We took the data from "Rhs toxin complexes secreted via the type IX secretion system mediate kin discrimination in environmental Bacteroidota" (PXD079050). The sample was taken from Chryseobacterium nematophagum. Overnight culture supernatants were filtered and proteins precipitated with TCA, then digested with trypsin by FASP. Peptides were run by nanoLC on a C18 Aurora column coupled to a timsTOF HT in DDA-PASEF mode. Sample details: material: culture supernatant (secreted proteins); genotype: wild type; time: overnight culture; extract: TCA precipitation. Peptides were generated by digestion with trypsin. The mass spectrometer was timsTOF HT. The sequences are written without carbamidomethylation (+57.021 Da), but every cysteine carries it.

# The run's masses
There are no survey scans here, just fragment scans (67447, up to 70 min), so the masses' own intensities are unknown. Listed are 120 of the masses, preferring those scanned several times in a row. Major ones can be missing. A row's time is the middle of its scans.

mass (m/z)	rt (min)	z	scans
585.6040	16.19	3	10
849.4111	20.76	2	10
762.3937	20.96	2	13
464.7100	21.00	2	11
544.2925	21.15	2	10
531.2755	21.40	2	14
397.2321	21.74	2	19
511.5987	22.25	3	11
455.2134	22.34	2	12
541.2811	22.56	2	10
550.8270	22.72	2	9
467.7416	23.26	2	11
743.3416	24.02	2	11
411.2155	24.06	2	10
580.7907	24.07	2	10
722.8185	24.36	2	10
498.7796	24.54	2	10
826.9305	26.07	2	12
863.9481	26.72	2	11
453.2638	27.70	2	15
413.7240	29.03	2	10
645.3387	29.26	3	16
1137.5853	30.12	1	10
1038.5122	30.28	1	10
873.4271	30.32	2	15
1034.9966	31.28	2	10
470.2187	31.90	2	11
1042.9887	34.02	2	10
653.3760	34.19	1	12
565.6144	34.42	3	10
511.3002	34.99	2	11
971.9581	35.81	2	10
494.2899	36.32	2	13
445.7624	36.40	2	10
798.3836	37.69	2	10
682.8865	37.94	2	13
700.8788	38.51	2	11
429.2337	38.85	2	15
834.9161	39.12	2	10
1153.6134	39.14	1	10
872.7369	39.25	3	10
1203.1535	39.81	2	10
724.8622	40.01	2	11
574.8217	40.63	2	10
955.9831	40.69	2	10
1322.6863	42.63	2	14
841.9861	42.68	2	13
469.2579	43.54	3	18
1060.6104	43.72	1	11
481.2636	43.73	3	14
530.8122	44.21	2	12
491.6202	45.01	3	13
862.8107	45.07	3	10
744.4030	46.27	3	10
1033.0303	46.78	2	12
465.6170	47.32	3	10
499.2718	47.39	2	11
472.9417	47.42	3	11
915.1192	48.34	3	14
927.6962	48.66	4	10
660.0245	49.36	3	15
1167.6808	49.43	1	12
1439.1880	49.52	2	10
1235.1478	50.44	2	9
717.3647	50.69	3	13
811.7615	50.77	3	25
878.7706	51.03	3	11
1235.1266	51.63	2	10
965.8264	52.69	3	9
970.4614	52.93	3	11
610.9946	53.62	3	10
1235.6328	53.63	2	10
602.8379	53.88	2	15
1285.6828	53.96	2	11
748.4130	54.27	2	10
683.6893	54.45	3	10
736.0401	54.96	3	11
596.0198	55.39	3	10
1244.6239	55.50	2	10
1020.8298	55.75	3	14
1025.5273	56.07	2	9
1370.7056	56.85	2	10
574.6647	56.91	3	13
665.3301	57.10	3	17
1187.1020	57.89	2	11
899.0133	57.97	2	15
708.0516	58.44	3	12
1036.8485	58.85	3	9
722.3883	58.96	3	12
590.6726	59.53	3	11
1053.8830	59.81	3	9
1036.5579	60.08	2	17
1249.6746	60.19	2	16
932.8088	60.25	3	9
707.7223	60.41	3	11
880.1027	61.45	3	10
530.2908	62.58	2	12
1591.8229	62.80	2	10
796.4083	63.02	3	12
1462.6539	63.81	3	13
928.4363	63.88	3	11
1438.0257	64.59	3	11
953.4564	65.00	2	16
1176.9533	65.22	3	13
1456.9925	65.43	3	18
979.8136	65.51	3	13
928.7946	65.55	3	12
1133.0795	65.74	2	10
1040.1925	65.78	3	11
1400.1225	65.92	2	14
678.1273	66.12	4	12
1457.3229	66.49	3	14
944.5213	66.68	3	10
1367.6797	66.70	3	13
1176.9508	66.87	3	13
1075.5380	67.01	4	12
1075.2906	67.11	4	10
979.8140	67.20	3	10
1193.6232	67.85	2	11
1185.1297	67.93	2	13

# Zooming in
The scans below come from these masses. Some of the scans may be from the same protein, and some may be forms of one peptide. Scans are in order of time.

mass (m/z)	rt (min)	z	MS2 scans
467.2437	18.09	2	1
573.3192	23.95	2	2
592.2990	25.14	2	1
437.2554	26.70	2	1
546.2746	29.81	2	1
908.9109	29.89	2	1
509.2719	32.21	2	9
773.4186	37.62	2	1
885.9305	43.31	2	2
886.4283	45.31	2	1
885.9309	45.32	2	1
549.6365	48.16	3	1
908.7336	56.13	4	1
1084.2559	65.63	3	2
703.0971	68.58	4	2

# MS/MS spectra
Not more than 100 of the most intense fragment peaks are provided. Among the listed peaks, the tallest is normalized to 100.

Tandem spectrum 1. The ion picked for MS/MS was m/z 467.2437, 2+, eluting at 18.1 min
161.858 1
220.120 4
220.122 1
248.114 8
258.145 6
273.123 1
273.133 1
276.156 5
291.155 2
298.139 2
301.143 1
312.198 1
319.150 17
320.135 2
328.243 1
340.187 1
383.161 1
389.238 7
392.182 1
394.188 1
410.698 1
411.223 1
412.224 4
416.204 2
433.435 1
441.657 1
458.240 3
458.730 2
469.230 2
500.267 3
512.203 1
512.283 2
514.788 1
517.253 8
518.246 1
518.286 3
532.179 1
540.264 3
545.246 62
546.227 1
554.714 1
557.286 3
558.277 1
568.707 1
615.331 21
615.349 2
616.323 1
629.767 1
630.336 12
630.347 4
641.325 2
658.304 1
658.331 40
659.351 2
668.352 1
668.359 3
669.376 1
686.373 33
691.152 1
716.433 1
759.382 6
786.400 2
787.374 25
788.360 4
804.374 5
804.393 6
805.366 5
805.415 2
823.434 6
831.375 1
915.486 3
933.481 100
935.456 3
Fragment matches: no assignments
Top candidate: no confident match

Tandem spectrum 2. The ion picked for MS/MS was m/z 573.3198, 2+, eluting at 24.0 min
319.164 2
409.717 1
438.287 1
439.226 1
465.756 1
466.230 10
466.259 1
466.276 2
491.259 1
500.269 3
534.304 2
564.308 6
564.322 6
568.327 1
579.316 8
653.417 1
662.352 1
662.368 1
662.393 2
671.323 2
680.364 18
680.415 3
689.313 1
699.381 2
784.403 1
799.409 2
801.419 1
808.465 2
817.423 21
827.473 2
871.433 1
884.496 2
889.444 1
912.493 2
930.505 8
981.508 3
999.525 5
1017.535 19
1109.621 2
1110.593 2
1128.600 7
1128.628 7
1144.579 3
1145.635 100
Fragment matches: {"319.164": "y3", "466.230": "y4", "579.316": "y5", "680.364": "y6", "817.423": "y7", "930.505": "y8", "465.756": "y8²⁺", "1017.535": "y9", "466.276": "b4", "680.415": "b6", "827.473": "b7", "884.496": "b8", "999.525": "b9", "500.269": "b9²⁺", "662.352": "y6-H2O", "799.409": "y7-H2O", "912.493": "y8-H2O", "662.393": "b6-H2O", "981.508": "b9-H2O", "491.259": "b9-H2O²⁺", "564.308": "precursor-H2O²⁺", "1145.635": "precursor"}
Top candidate: KSLHTLFGDK (99%)
From: Albumin (ALB, P02768, Homo sapiens), a common contaminant

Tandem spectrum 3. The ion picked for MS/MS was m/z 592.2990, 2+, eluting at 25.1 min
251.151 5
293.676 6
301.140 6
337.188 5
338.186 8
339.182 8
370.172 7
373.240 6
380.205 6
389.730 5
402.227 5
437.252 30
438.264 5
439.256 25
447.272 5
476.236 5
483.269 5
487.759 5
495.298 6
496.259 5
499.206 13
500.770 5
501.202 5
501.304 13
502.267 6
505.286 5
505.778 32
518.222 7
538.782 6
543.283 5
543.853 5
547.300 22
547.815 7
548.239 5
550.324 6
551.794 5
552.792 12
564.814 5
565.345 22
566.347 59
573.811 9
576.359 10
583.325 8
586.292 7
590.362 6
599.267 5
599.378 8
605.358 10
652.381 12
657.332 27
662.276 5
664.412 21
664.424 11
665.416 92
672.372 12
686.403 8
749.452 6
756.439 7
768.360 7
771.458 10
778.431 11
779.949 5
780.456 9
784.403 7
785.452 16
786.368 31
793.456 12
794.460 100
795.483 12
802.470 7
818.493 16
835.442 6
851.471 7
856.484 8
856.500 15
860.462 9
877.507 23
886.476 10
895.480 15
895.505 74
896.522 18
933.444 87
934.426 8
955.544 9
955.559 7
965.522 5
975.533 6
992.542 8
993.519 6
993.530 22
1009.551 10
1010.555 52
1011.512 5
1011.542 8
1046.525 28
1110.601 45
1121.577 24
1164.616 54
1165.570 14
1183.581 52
Fragment matches: {"586.292": "y5", "657.332": "y6", "786.368": "y7", "933.444": "y8", "1046.525": "y9", "251.151": "b2", "768.360": "y7-H2O", "380.205": "b3-H2O", "1183.581": "precursor"}
Top candidate: HLFEAAENPR (90%)
From: Nucleoid-associated protein (D1631_07410, A0A3M7TE28)
Apparently also in the isolation window: TIQKPIHVALGNPEKK, charge 3, m/z 591.69; its peaks: y4 501.304, y6 672.372, y7 785.452, b7 818.493, y8 856.484, y9 955.559

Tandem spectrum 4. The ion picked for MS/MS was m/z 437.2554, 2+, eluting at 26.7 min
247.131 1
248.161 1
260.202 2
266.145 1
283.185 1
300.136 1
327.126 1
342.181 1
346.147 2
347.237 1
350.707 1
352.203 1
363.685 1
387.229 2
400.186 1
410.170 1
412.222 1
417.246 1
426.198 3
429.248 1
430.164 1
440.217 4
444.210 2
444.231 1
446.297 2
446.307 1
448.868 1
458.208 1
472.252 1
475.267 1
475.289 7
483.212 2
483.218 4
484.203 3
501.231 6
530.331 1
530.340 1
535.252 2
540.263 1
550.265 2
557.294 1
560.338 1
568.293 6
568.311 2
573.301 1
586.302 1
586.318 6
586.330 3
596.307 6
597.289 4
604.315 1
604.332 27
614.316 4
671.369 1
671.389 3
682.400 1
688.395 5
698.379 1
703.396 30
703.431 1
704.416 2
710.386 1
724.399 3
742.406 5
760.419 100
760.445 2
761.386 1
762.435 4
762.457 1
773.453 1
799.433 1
Fragment matches: {"260.202": "y2", "475.289": "y4", "604.332": "y5", "703.396": "y6", "352.203": "y6²⁺", "760.419": "y7", "614.316": "b6", "586.318": "y5-H2O", "742.406": "y7-H2O", "596.307": "b6-H2O", "597.289": "b6-NH3", "710.386": "b7-NH3", "400.186": "internal GVEN", "444.210": "internal VENT"}
Top candidate: LGVENTIK (98%)
From: NifU family protein (D1631_07335, A0A3M7TFJ0)

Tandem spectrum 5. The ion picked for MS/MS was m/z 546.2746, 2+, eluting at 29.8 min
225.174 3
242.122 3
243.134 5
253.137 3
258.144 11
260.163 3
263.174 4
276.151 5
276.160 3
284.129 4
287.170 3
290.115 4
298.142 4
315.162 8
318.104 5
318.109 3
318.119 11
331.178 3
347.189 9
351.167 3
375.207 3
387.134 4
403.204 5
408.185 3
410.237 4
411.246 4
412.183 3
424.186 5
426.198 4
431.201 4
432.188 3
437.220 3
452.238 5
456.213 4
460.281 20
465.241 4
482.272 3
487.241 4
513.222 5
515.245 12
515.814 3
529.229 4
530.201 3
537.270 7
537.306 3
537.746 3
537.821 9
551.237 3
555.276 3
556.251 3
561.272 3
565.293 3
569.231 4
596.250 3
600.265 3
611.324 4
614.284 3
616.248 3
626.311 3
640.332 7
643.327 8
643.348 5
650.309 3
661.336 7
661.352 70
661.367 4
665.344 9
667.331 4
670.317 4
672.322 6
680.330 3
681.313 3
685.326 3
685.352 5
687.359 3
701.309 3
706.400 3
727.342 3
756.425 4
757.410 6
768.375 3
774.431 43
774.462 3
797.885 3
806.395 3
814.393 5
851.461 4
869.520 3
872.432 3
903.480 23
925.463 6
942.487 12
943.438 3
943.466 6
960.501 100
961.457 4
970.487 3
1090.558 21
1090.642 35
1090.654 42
Fragment matches: {"276.151": "y2", "347.189": "y3", "460.281": "y4", "661.352": "y6", "331.178": "y6²⁺", "774.431": "y7", "903.480": "y8", "452.238": "y8²⁺", "960.501": "y9", "318.109": "b3", "431.201": "b4", "258.144": "y2-H2O", "643.348": "y6-H2O", "756.425": "y7-H2O", "757.410": "y7-NH3", "942.487": "y9-H2O", "943.466": "y9-NH3", "727.342": "b7-H2O", "290.115": "a3", "537.270": "precursor-H2O²⁺", "243.134": "internal EL", "315.162": "internal LNS"}
Top candidate: MGELNSLAEK (99%)
From: Enoyl-[acyl-carrier-protein] reductase [NADH] (D1631_10210, A0A3M7LEK4)

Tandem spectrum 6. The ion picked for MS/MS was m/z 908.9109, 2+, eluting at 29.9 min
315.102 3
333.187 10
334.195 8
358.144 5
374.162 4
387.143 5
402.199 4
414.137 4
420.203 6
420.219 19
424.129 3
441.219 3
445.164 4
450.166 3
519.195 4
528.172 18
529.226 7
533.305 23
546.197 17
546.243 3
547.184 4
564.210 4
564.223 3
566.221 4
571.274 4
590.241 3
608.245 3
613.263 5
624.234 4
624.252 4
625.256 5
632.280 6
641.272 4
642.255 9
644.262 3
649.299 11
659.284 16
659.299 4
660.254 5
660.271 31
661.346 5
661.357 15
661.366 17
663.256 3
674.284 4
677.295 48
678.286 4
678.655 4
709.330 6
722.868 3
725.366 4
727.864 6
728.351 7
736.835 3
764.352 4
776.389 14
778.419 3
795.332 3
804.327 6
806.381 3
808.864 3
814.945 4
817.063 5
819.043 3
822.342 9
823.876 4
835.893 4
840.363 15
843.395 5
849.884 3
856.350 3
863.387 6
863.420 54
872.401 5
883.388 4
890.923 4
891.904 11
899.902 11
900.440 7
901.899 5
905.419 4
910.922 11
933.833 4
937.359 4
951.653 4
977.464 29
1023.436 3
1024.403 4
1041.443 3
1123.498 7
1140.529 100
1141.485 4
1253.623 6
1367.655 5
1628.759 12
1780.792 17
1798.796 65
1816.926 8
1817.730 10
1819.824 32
Fragment matches: {"333.187": "y3", "420.219": "y4", "533.305": "y5", "661.366": "y7", "776.389": "y8", "863.420": "y9", "977.464": "y10", "1140.529": "y11", "1253.623": "y12", "1367.655": "y13", "1628.759": "y16", "843.395": "y17²⁺", "450.166": "b5", "564.210": "b6", "677.295": "b7", "840.363": "b8", "1041.443": "b10", "1123.498": "y11-NH3", "806.381": "y16-NH3²⁺", "546.197": "b6-H2O", "547.184": "b6-NH3", "659.284": "b7-H2O", "660.271": "b7-NH3", "822.342": "b8-H2O", "937.359": "b9-NH3", "1023.436": "b10-H2O", "1024.403": "b10-NH3", "649.299": "a7", "899.902": "precursor-H2O²⁺", "402.199": "internal SSNI"}
Top candidate: MGSSSNIYNSDGALSGTR (99%)
From: Uncharacterized protein (D1632_06135, A0A3M7LCP1)

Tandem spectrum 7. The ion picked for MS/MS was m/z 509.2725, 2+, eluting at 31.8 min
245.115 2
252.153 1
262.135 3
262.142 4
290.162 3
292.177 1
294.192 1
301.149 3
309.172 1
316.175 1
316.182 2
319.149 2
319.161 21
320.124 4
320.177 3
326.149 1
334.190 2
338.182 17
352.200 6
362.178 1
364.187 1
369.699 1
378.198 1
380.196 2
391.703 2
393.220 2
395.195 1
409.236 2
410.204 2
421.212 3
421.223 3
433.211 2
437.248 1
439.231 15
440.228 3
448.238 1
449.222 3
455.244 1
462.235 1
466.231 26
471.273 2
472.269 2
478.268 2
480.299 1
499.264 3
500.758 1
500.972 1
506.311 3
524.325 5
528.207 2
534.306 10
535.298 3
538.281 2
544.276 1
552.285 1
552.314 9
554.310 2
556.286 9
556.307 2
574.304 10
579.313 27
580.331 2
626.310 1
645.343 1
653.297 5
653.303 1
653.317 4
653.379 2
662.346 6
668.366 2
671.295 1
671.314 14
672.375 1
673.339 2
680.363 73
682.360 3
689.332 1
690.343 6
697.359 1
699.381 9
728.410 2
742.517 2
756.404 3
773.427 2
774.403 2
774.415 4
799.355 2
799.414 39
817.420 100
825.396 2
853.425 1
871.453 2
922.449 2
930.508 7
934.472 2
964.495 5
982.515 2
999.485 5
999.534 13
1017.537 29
Against scan 2, the neutral mass is about 128.09 Da lighter. Recurring here: scan 2's y3, y4, y5, y6, y7 and y8. Moved by the same mass: scan 2's b4 to 338.182 (b3 here), b6 to 552.314 (b5 here), b7 to 699.381 (b6 here), b8 to 756.404 (b7 here).
Fragment matches: {"262.142": "y2", "319.161": "y3", "466.231": "y4", "579.313": "y5", "290.162": "y5²⁺", "680.363": "y6", "817.420": "y7", "930.508": "y8", "338.182": "b3", "439.231": "b4", "552.314": "b5", "699.381": "b6", "756.404": "b7", "245.115": "y2-NH3", "301.149": "y3-H2O", "662.346": "y6-H2O", "799.414": "y7-H2O", "421.223": "b4-H2O", "534.306": "b5-H2O", "369.699": "b7-H2O²⁺", "853.425": "b8-H2O", "728.410": "a7", "500.758": "precursor-NH3²⁺", "1017.537": "precursor", "320.124": "internal FGD", "334.190": "internal LHT-H2O", "352.200": "internal LHT", "433.211": "internal LFGD", "499.264": "internal HTLF"}
Top candidate: SLHTLFGDK (99%)
From: Albumin (ALB, P02768, Homo sapiens), a common contaminant

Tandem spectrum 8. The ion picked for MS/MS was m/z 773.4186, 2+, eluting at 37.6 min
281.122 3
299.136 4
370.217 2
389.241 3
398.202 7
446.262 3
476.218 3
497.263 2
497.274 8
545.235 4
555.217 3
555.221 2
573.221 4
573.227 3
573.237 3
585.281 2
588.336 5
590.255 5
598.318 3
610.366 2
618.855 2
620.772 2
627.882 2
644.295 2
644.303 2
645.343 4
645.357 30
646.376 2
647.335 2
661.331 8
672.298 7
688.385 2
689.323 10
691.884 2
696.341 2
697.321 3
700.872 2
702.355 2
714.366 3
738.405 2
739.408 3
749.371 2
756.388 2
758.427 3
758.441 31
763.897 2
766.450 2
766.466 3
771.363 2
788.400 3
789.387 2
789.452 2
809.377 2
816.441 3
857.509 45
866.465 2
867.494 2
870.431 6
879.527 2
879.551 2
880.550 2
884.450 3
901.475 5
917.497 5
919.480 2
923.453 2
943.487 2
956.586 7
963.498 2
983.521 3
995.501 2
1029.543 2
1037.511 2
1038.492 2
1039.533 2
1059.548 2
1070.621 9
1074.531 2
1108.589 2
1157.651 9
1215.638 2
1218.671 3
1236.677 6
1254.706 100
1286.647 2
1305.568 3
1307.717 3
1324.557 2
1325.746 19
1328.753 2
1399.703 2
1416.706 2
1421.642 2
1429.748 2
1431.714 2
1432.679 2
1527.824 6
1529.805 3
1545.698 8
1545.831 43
Fragment matches: {"389.241": "y3", "588.336": "y5", "645.357": "y6", "758.441": "y7", "857.509": "y8", "689.323": "b7", "788.400": "b8", "901.475": "b9", "1029.543": "b11", "1286.647": "b13", "1399.703": "b14", "661.331": "a7", "1545.831": "precursor"}
Top candidate: IGICSASVLGAQEIK (75%)

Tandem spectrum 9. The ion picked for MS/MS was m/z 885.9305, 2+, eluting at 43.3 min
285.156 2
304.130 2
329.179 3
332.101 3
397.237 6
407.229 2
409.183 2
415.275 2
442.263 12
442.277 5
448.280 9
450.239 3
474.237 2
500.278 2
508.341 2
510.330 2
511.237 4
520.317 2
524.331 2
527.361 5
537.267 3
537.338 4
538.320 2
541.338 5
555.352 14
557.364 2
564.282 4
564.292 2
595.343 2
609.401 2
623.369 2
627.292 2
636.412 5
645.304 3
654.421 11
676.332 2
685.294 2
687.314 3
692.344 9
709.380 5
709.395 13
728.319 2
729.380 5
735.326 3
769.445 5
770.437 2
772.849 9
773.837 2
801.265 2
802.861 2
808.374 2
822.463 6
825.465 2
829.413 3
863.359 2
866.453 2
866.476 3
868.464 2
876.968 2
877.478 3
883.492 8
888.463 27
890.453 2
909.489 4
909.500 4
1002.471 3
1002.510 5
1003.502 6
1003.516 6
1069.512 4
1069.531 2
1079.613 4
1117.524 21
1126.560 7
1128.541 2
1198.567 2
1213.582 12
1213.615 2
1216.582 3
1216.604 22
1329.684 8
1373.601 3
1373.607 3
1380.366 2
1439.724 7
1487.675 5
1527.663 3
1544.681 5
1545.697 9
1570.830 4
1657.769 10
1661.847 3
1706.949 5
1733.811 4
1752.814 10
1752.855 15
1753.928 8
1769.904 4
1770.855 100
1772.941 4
Fragment matches: {"448.280": "y4", "595.343": "y5", "709.395": "y6", "822.463": "y7", "909.500": "y8", "1069.531": "y9", "1126.560": "y10", "1213.582": "y11", "1373.607": "y12", "687.314": "y12²⁺", "1487.675": "y13", "1544.681": "y14", "772.849": "y14²⁺", "1657.769": "y15", "645.304": "b6", "735.326": "y13-H2O²⁺", "1527.663": "y14-NH3", "627.292": "b6-H2O", "685.294": "b7-NH3", "1770.855": "precursor"}
Top candidate: LLGNCSGCSLNFSTLK (99%)
From: NifU family protein (D1631_07335, A0A3M7TFJ0)
Apparently also in the isolation window: LSLQIVDNPVQNGM[Oxidation]VK, charge 2, m/z 885.98; its peaks: b4 442.263, y4 450.239, b5 555.352, y5 564.282, b6 654.421, y6 692.344, b7 769.445, b8 883.492, y8 888.463, y9 1002.510, b10 1079.613, y11 1216.604, y12 1329.684, y14 1570.830

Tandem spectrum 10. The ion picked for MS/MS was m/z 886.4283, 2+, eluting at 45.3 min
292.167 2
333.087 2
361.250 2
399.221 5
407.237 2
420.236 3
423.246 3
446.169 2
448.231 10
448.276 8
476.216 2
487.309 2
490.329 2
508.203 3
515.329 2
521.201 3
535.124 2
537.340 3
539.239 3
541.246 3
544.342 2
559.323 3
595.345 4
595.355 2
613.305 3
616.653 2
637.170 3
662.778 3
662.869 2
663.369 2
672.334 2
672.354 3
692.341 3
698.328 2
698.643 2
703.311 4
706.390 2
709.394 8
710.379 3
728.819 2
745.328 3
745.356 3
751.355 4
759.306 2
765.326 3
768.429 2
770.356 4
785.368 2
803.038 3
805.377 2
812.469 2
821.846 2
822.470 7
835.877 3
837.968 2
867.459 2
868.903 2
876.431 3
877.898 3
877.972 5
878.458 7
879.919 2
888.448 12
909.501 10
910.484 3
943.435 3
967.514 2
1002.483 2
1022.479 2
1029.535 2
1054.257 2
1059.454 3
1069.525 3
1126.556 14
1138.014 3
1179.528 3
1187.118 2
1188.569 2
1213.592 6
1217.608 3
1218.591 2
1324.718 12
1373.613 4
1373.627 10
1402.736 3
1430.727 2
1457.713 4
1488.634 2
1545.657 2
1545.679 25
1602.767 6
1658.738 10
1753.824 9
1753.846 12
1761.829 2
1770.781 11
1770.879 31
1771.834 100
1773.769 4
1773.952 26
Against scan 9, this peptide measures about 1.00 Da heavier. Shared peaks include that scan's y5, y6, y7, y8, y9, y10, y11 and y12. Shifted by that mass: that scan's y14 to 1545.657, y15 to 1658.738.
Fragment matches: {"361.250": "y3", "448.276": "y4", "595.345": "y5", "709.394": "y6", "822.470": "y7", "909.501": "y8", "1069.525": "y9", "1126.556": "y10", "1213.592": "y11", "1373.613": "y12", "1488.634": "y13", "1545.657": "y14", "1658.738": "y15", "399.221": "b4", "703.311": "b7", "541.246": "b5-H2O", "877.898": "precursor-NH3²⁺", "1771.834": "precursor"}
Top candidate: LLGN[Deamidated]CSGCSLNFSTLK (99%)
From: NifU family protein (D1631_07335, A0A3M7TFJ0)

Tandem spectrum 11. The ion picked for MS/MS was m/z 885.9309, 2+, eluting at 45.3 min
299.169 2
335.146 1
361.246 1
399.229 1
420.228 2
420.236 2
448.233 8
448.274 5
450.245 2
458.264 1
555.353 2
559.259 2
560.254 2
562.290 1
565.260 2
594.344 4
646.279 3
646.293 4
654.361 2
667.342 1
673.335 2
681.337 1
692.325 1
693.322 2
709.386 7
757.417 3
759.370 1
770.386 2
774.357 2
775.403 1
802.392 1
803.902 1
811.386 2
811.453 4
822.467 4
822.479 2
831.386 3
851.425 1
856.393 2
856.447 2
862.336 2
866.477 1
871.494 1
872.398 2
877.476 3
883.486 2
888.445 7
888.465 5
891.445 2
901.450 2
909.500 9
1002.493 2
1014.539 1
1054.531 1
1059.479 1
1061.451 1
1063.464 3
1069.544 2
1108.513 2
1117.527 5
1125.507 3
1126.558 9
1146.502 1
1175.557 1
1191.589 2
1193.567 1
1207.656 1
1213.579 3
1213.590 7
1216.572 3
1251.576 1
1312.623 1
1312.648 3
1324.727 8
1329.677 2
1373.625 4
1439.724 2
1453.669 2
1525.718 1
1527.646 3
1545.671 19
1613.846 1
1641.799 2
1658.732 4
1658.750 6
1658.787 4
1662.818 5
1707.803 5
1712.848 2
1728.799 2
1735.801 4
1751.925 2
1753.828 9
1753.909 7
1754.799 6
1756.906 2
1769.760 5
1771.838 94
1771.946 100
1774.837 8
Same precursor as scan 9, but 2 min later. The peaks in common include scan 9's y4, y6, y7, y8, y9, y10, y11 and y12.
Fragment matches: {"361.246": "y3", "448.274": "y4", "709.386": "y6", "822.467": "y7", "909.500": "y8", "1069.544": "y9", "1126.558": "y10", "1213.590": "y11", "1373.625": "y12", "1527.646": "y14-NH3"}
Top candidate: LLGNCSGCSLNFSTLK (90%)
From: NifU family protein (D1631_07335, A0A3M7TFJ0)

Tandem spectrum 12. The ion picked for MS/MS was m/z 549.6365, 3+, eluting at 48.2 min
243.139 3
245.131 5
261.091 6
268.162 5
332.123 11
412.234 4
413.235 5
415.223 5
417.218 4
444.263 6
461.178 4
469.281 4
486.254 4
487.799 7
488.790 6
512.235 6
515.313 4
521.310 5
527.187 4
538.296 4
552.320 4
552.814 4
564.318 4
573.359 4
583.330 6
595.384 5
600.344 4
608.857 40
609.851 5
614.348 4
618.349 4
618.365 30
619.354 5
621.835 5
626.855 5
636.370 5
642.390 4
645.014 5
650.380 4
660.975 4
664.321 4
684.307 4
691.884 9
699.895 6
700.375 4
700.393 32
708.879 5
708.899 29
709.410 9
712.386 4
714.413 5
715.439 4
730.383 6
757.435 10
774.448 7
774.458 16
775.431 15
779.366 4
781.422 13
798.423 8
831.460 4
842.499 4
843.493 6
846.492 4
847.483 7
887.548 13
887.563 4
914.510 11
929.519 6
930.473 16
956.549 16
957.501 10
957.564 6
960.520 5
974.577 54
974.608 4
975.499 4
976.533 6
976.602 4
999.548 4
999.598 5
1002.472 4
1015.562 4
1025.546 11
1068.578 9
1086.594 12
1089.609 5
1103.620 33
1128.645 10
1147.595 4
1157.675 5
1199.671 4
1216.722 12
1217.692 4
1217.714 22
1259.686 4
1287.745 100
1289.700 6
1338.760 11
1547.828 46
Fragment matches: {"521.310": "y4", "618.365": "y5", "774.458": "y6", "887.548": "y7", "974.577": "y8", "487.799": "y8²⁺", "1103.620": "y9", "552.320": "y9²⁺", "1216.722": "y10", "608.857": "y10²⁺", "1287.745": "y11", "708.899": "y12²⁺", "1547.828": "y13", "757.435": "y6-NH3", "957.564": "y8-NH3", "1086.594": "y9-NH3", "1199.671": "y10-NH3", "600.344": "y10-NH3²⁺", "699.895": "y12-H2O²⁺", "700.375": "y12-NH3²⁺", "245.131": "internal PF", "261.091": "internal ME"}
Top candidate: VMEALESIRPFLNK (99%)
From: NifU family protein (D1631_07335, A0A3M7TFJ0)

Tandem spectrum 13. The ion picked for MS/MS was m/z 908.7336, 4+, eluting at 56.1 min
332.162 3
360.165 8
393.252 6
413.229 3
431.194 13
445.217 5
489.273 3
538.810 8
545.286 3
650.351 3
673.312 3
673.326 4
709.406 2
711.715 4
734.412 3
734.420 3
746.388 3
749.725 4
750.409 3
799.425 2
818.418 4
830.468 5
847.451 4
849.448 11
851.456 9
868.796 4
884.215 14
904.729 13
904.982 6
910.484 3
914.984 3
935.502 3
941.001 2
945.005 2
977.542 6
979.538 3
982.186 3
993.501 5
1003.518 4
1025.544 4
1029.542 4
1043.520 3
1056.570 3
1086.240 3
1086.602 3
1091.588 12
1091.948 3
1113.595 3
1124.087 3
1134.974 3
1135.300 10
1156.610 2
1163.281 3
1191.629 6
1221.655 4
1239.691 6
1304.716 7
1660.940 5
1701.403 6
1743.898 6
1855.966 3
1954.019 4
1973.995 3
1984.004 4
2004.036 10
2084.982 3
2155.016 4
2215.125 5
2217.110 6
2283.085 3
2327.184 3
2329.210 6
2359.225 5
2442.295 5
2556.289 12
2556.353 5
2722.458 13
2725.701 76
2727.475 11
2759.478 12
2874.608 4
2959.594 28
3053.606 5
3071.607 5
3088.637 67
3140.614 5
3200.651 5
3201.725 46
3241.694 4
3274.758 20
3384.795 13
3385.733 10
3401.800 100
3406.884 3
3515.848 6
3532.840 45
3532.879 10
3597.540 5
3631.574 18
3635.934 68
Compared with scan 12, the neutral mass is about 1985.02 Da heavier. Moved by the same mass, divided by the ion's charge: scan 12's y6 to 2759.478 (y24 here), y8 to 2959.594 (y26 here), y9 to 3088.637 (y27 here), y10 to 3201.725 (y28 here), y12²⁺ to 1701.403 (y30²⁺ here).
Fragment matches: {"393.252": "y3", "734.420": "y6", "849.448": "y7", "977.542": "y8", "489.273": "y8²⁺", "538.810": "y9²⁺", "1191.629": "y10", "1304.716": "y11", "709.406": "y12²⁺", "830.468": "y14²⁺", "945.005": "y17²⁺", "2004.036": "y18", "2359.225": "y21", "2759.478": "y24", "2959.594": "y26", "3088.637": "y27", "3201.725": "y28", "1091.588": "y29³⁺", "3401.800": "y30", "1701.403": "y30²⁺", "3532.840": "y31", "360.165": "b3", "431.194": "b4", "673.326": "b6", "1029.542": "b9", "1743.898": "b15", "1043.520": "b19²⁺", "2215.125": "b20", "2556.289": "b23", "3140.614": "b28", "993.501": "y18-H2O²⁺", "3071.607": "y27-NH3", "3384.795": "y30-NH3", "3515.848": "y31-NH3", "332.162": "a3"}
Top candidate: VMEALESIRPFLNKDGGDIELIDVKDNQVFVK (99%)
From: NifU family protein (D1631_07335, A0A3M7TFJ0)

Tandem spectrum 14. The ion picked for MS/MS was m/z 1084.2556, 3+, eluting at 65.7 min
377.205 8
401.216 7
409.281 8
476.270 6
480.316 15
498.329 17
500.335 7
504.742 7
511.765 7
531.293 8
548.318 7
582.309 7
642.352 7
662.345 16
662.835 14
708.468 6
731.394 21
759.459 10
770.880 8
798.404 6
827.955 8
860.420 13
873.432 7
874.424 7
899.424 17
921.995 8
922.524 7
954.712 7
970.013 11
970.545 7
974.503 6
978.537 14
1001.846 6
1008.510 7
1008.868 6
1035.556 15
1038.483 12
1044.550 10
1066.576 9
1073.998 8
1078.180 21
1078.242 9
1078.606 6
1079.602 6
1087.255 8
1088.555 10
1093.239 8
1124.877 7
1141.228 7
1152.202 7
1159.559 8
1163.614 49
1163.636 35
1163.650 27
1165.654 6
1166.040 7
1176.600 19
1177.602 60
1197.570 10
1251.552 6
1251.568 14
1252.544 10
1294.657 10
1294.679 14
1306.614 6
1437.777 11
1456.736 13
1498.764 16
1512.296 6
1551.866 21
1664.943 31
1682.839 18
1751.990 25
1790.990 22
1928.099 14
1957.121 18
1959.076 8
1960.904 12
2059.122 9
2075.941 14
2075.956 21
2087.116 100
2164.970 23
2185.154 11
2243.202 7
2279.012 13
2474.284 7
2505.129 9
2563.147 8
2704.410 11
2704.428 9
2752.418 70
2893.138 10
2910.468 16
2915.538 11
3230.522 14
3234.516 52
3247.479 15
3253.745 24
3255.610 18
Fragment matches: no assignments
Top candidate: unknown
A peptide near this m/z would explain some peaks: LILSAPLGSNKTEINLSGFMPGSYIVAVETK, charge 3, m/z 1083.92; its peaks: y3 377.205, y4 476.270, b5 498.329, b7 708.468, y7 759.459, y8 922.524, y10 1066.576, y11 1163.636, y12 1294.679, y14 1498.764, b15 1551.866, b17 1751.990, b20 2087.116, y26 2752.418

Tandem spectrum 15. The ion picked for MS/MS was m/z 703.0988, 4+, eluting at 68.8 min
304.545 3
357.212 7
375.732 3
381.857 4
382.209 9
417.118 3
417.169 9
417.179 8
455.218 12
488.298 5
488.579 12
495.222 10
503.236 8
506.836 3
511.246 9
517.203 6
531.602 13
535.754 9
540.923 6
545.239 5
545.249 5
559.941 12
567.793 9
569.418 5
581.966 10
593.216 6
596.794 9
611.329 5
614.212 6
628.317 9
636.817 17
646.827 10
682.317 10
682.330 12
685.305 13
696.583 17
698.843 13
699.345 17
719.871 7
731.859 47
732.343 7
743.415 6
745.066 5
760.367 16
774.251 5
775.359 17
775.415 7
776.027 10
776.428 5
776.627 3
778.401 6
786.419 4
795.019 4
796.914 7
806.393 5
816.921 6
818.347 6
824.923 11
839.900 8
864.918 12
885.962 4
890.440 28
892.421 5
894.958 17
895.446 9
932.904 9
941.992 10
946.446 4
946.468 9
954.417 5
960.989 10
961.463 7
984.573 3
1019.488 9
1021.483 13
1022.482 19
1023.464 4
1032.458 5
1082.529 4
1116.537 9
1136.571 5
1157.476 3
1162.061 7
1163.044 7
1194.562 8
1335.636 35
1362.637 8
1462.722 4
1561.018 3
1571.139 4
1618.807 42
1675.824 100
Fragment matches: no assignments
Top candidate: none found

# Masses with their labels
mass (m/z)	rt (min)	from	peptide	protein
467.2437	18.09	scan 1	no label	-
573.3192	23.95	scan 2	KSLHTLFGDK	ALB of Homo sapiens, a contaminant
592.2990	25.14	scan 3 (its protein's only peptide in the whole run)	HLFEAAENPR	Nucleoid-associated protein (A0A3M7TE28) (rests on one peptide)
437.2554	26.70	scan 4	LGVENTIK	NifU family protein (A0A3M7TFJ0)
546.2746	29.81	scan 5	MGELNSLAEK	Enoyl-[acyl-carrier-protein] reductase [NADH] (A0A3M7LEK4)
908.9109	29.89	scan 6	MGSSSNIYNSDGALSGTR	Uncharacterized protein (A0A3M7LCP1)
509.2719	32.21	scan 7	SLHTLFGDK	ALB of Homo sapiens, a contaminant
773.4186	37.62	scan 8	IGICSASVLGAQEIK (uncertain)	-
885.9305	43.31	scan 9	LLGNCSGCSLNFSTLK	NifU family protein (A0A3M7TFJ0)
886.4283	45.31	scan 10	LLGN[Deamidated]CSGCSLNFSTLK	NifU family protein (A0A3M7TFJ0)
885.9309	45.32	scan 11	LLGNCSGCSLNFSTLK	NifU family protein (A0A3M7TFJ0)
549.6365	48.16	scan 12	VMEALESIRPFLNK	NifU family protein (A0A3M7TFJ0)
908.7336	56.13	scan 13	VMEALESIRPFLNKDGGDIELIDVKDNQVFVK	NifU family protein (A0A3M7TFJ0)
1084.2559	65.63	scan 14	no label	-
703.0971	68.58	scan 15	no label	-

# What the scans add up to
- Scans 2 and 7: 2 peptides of Albumin (ALB, P02768, Homo sapiens), a common contaminant. These scans cover residues 88-97 of its 609 residues.
- Scans 4, 9, 10, 11, 12 and 13: 4 peptides of NifU family protein (D1631_07335, A0A3M7TFJ0). These scans cover residues 14-69 of its 82 residues.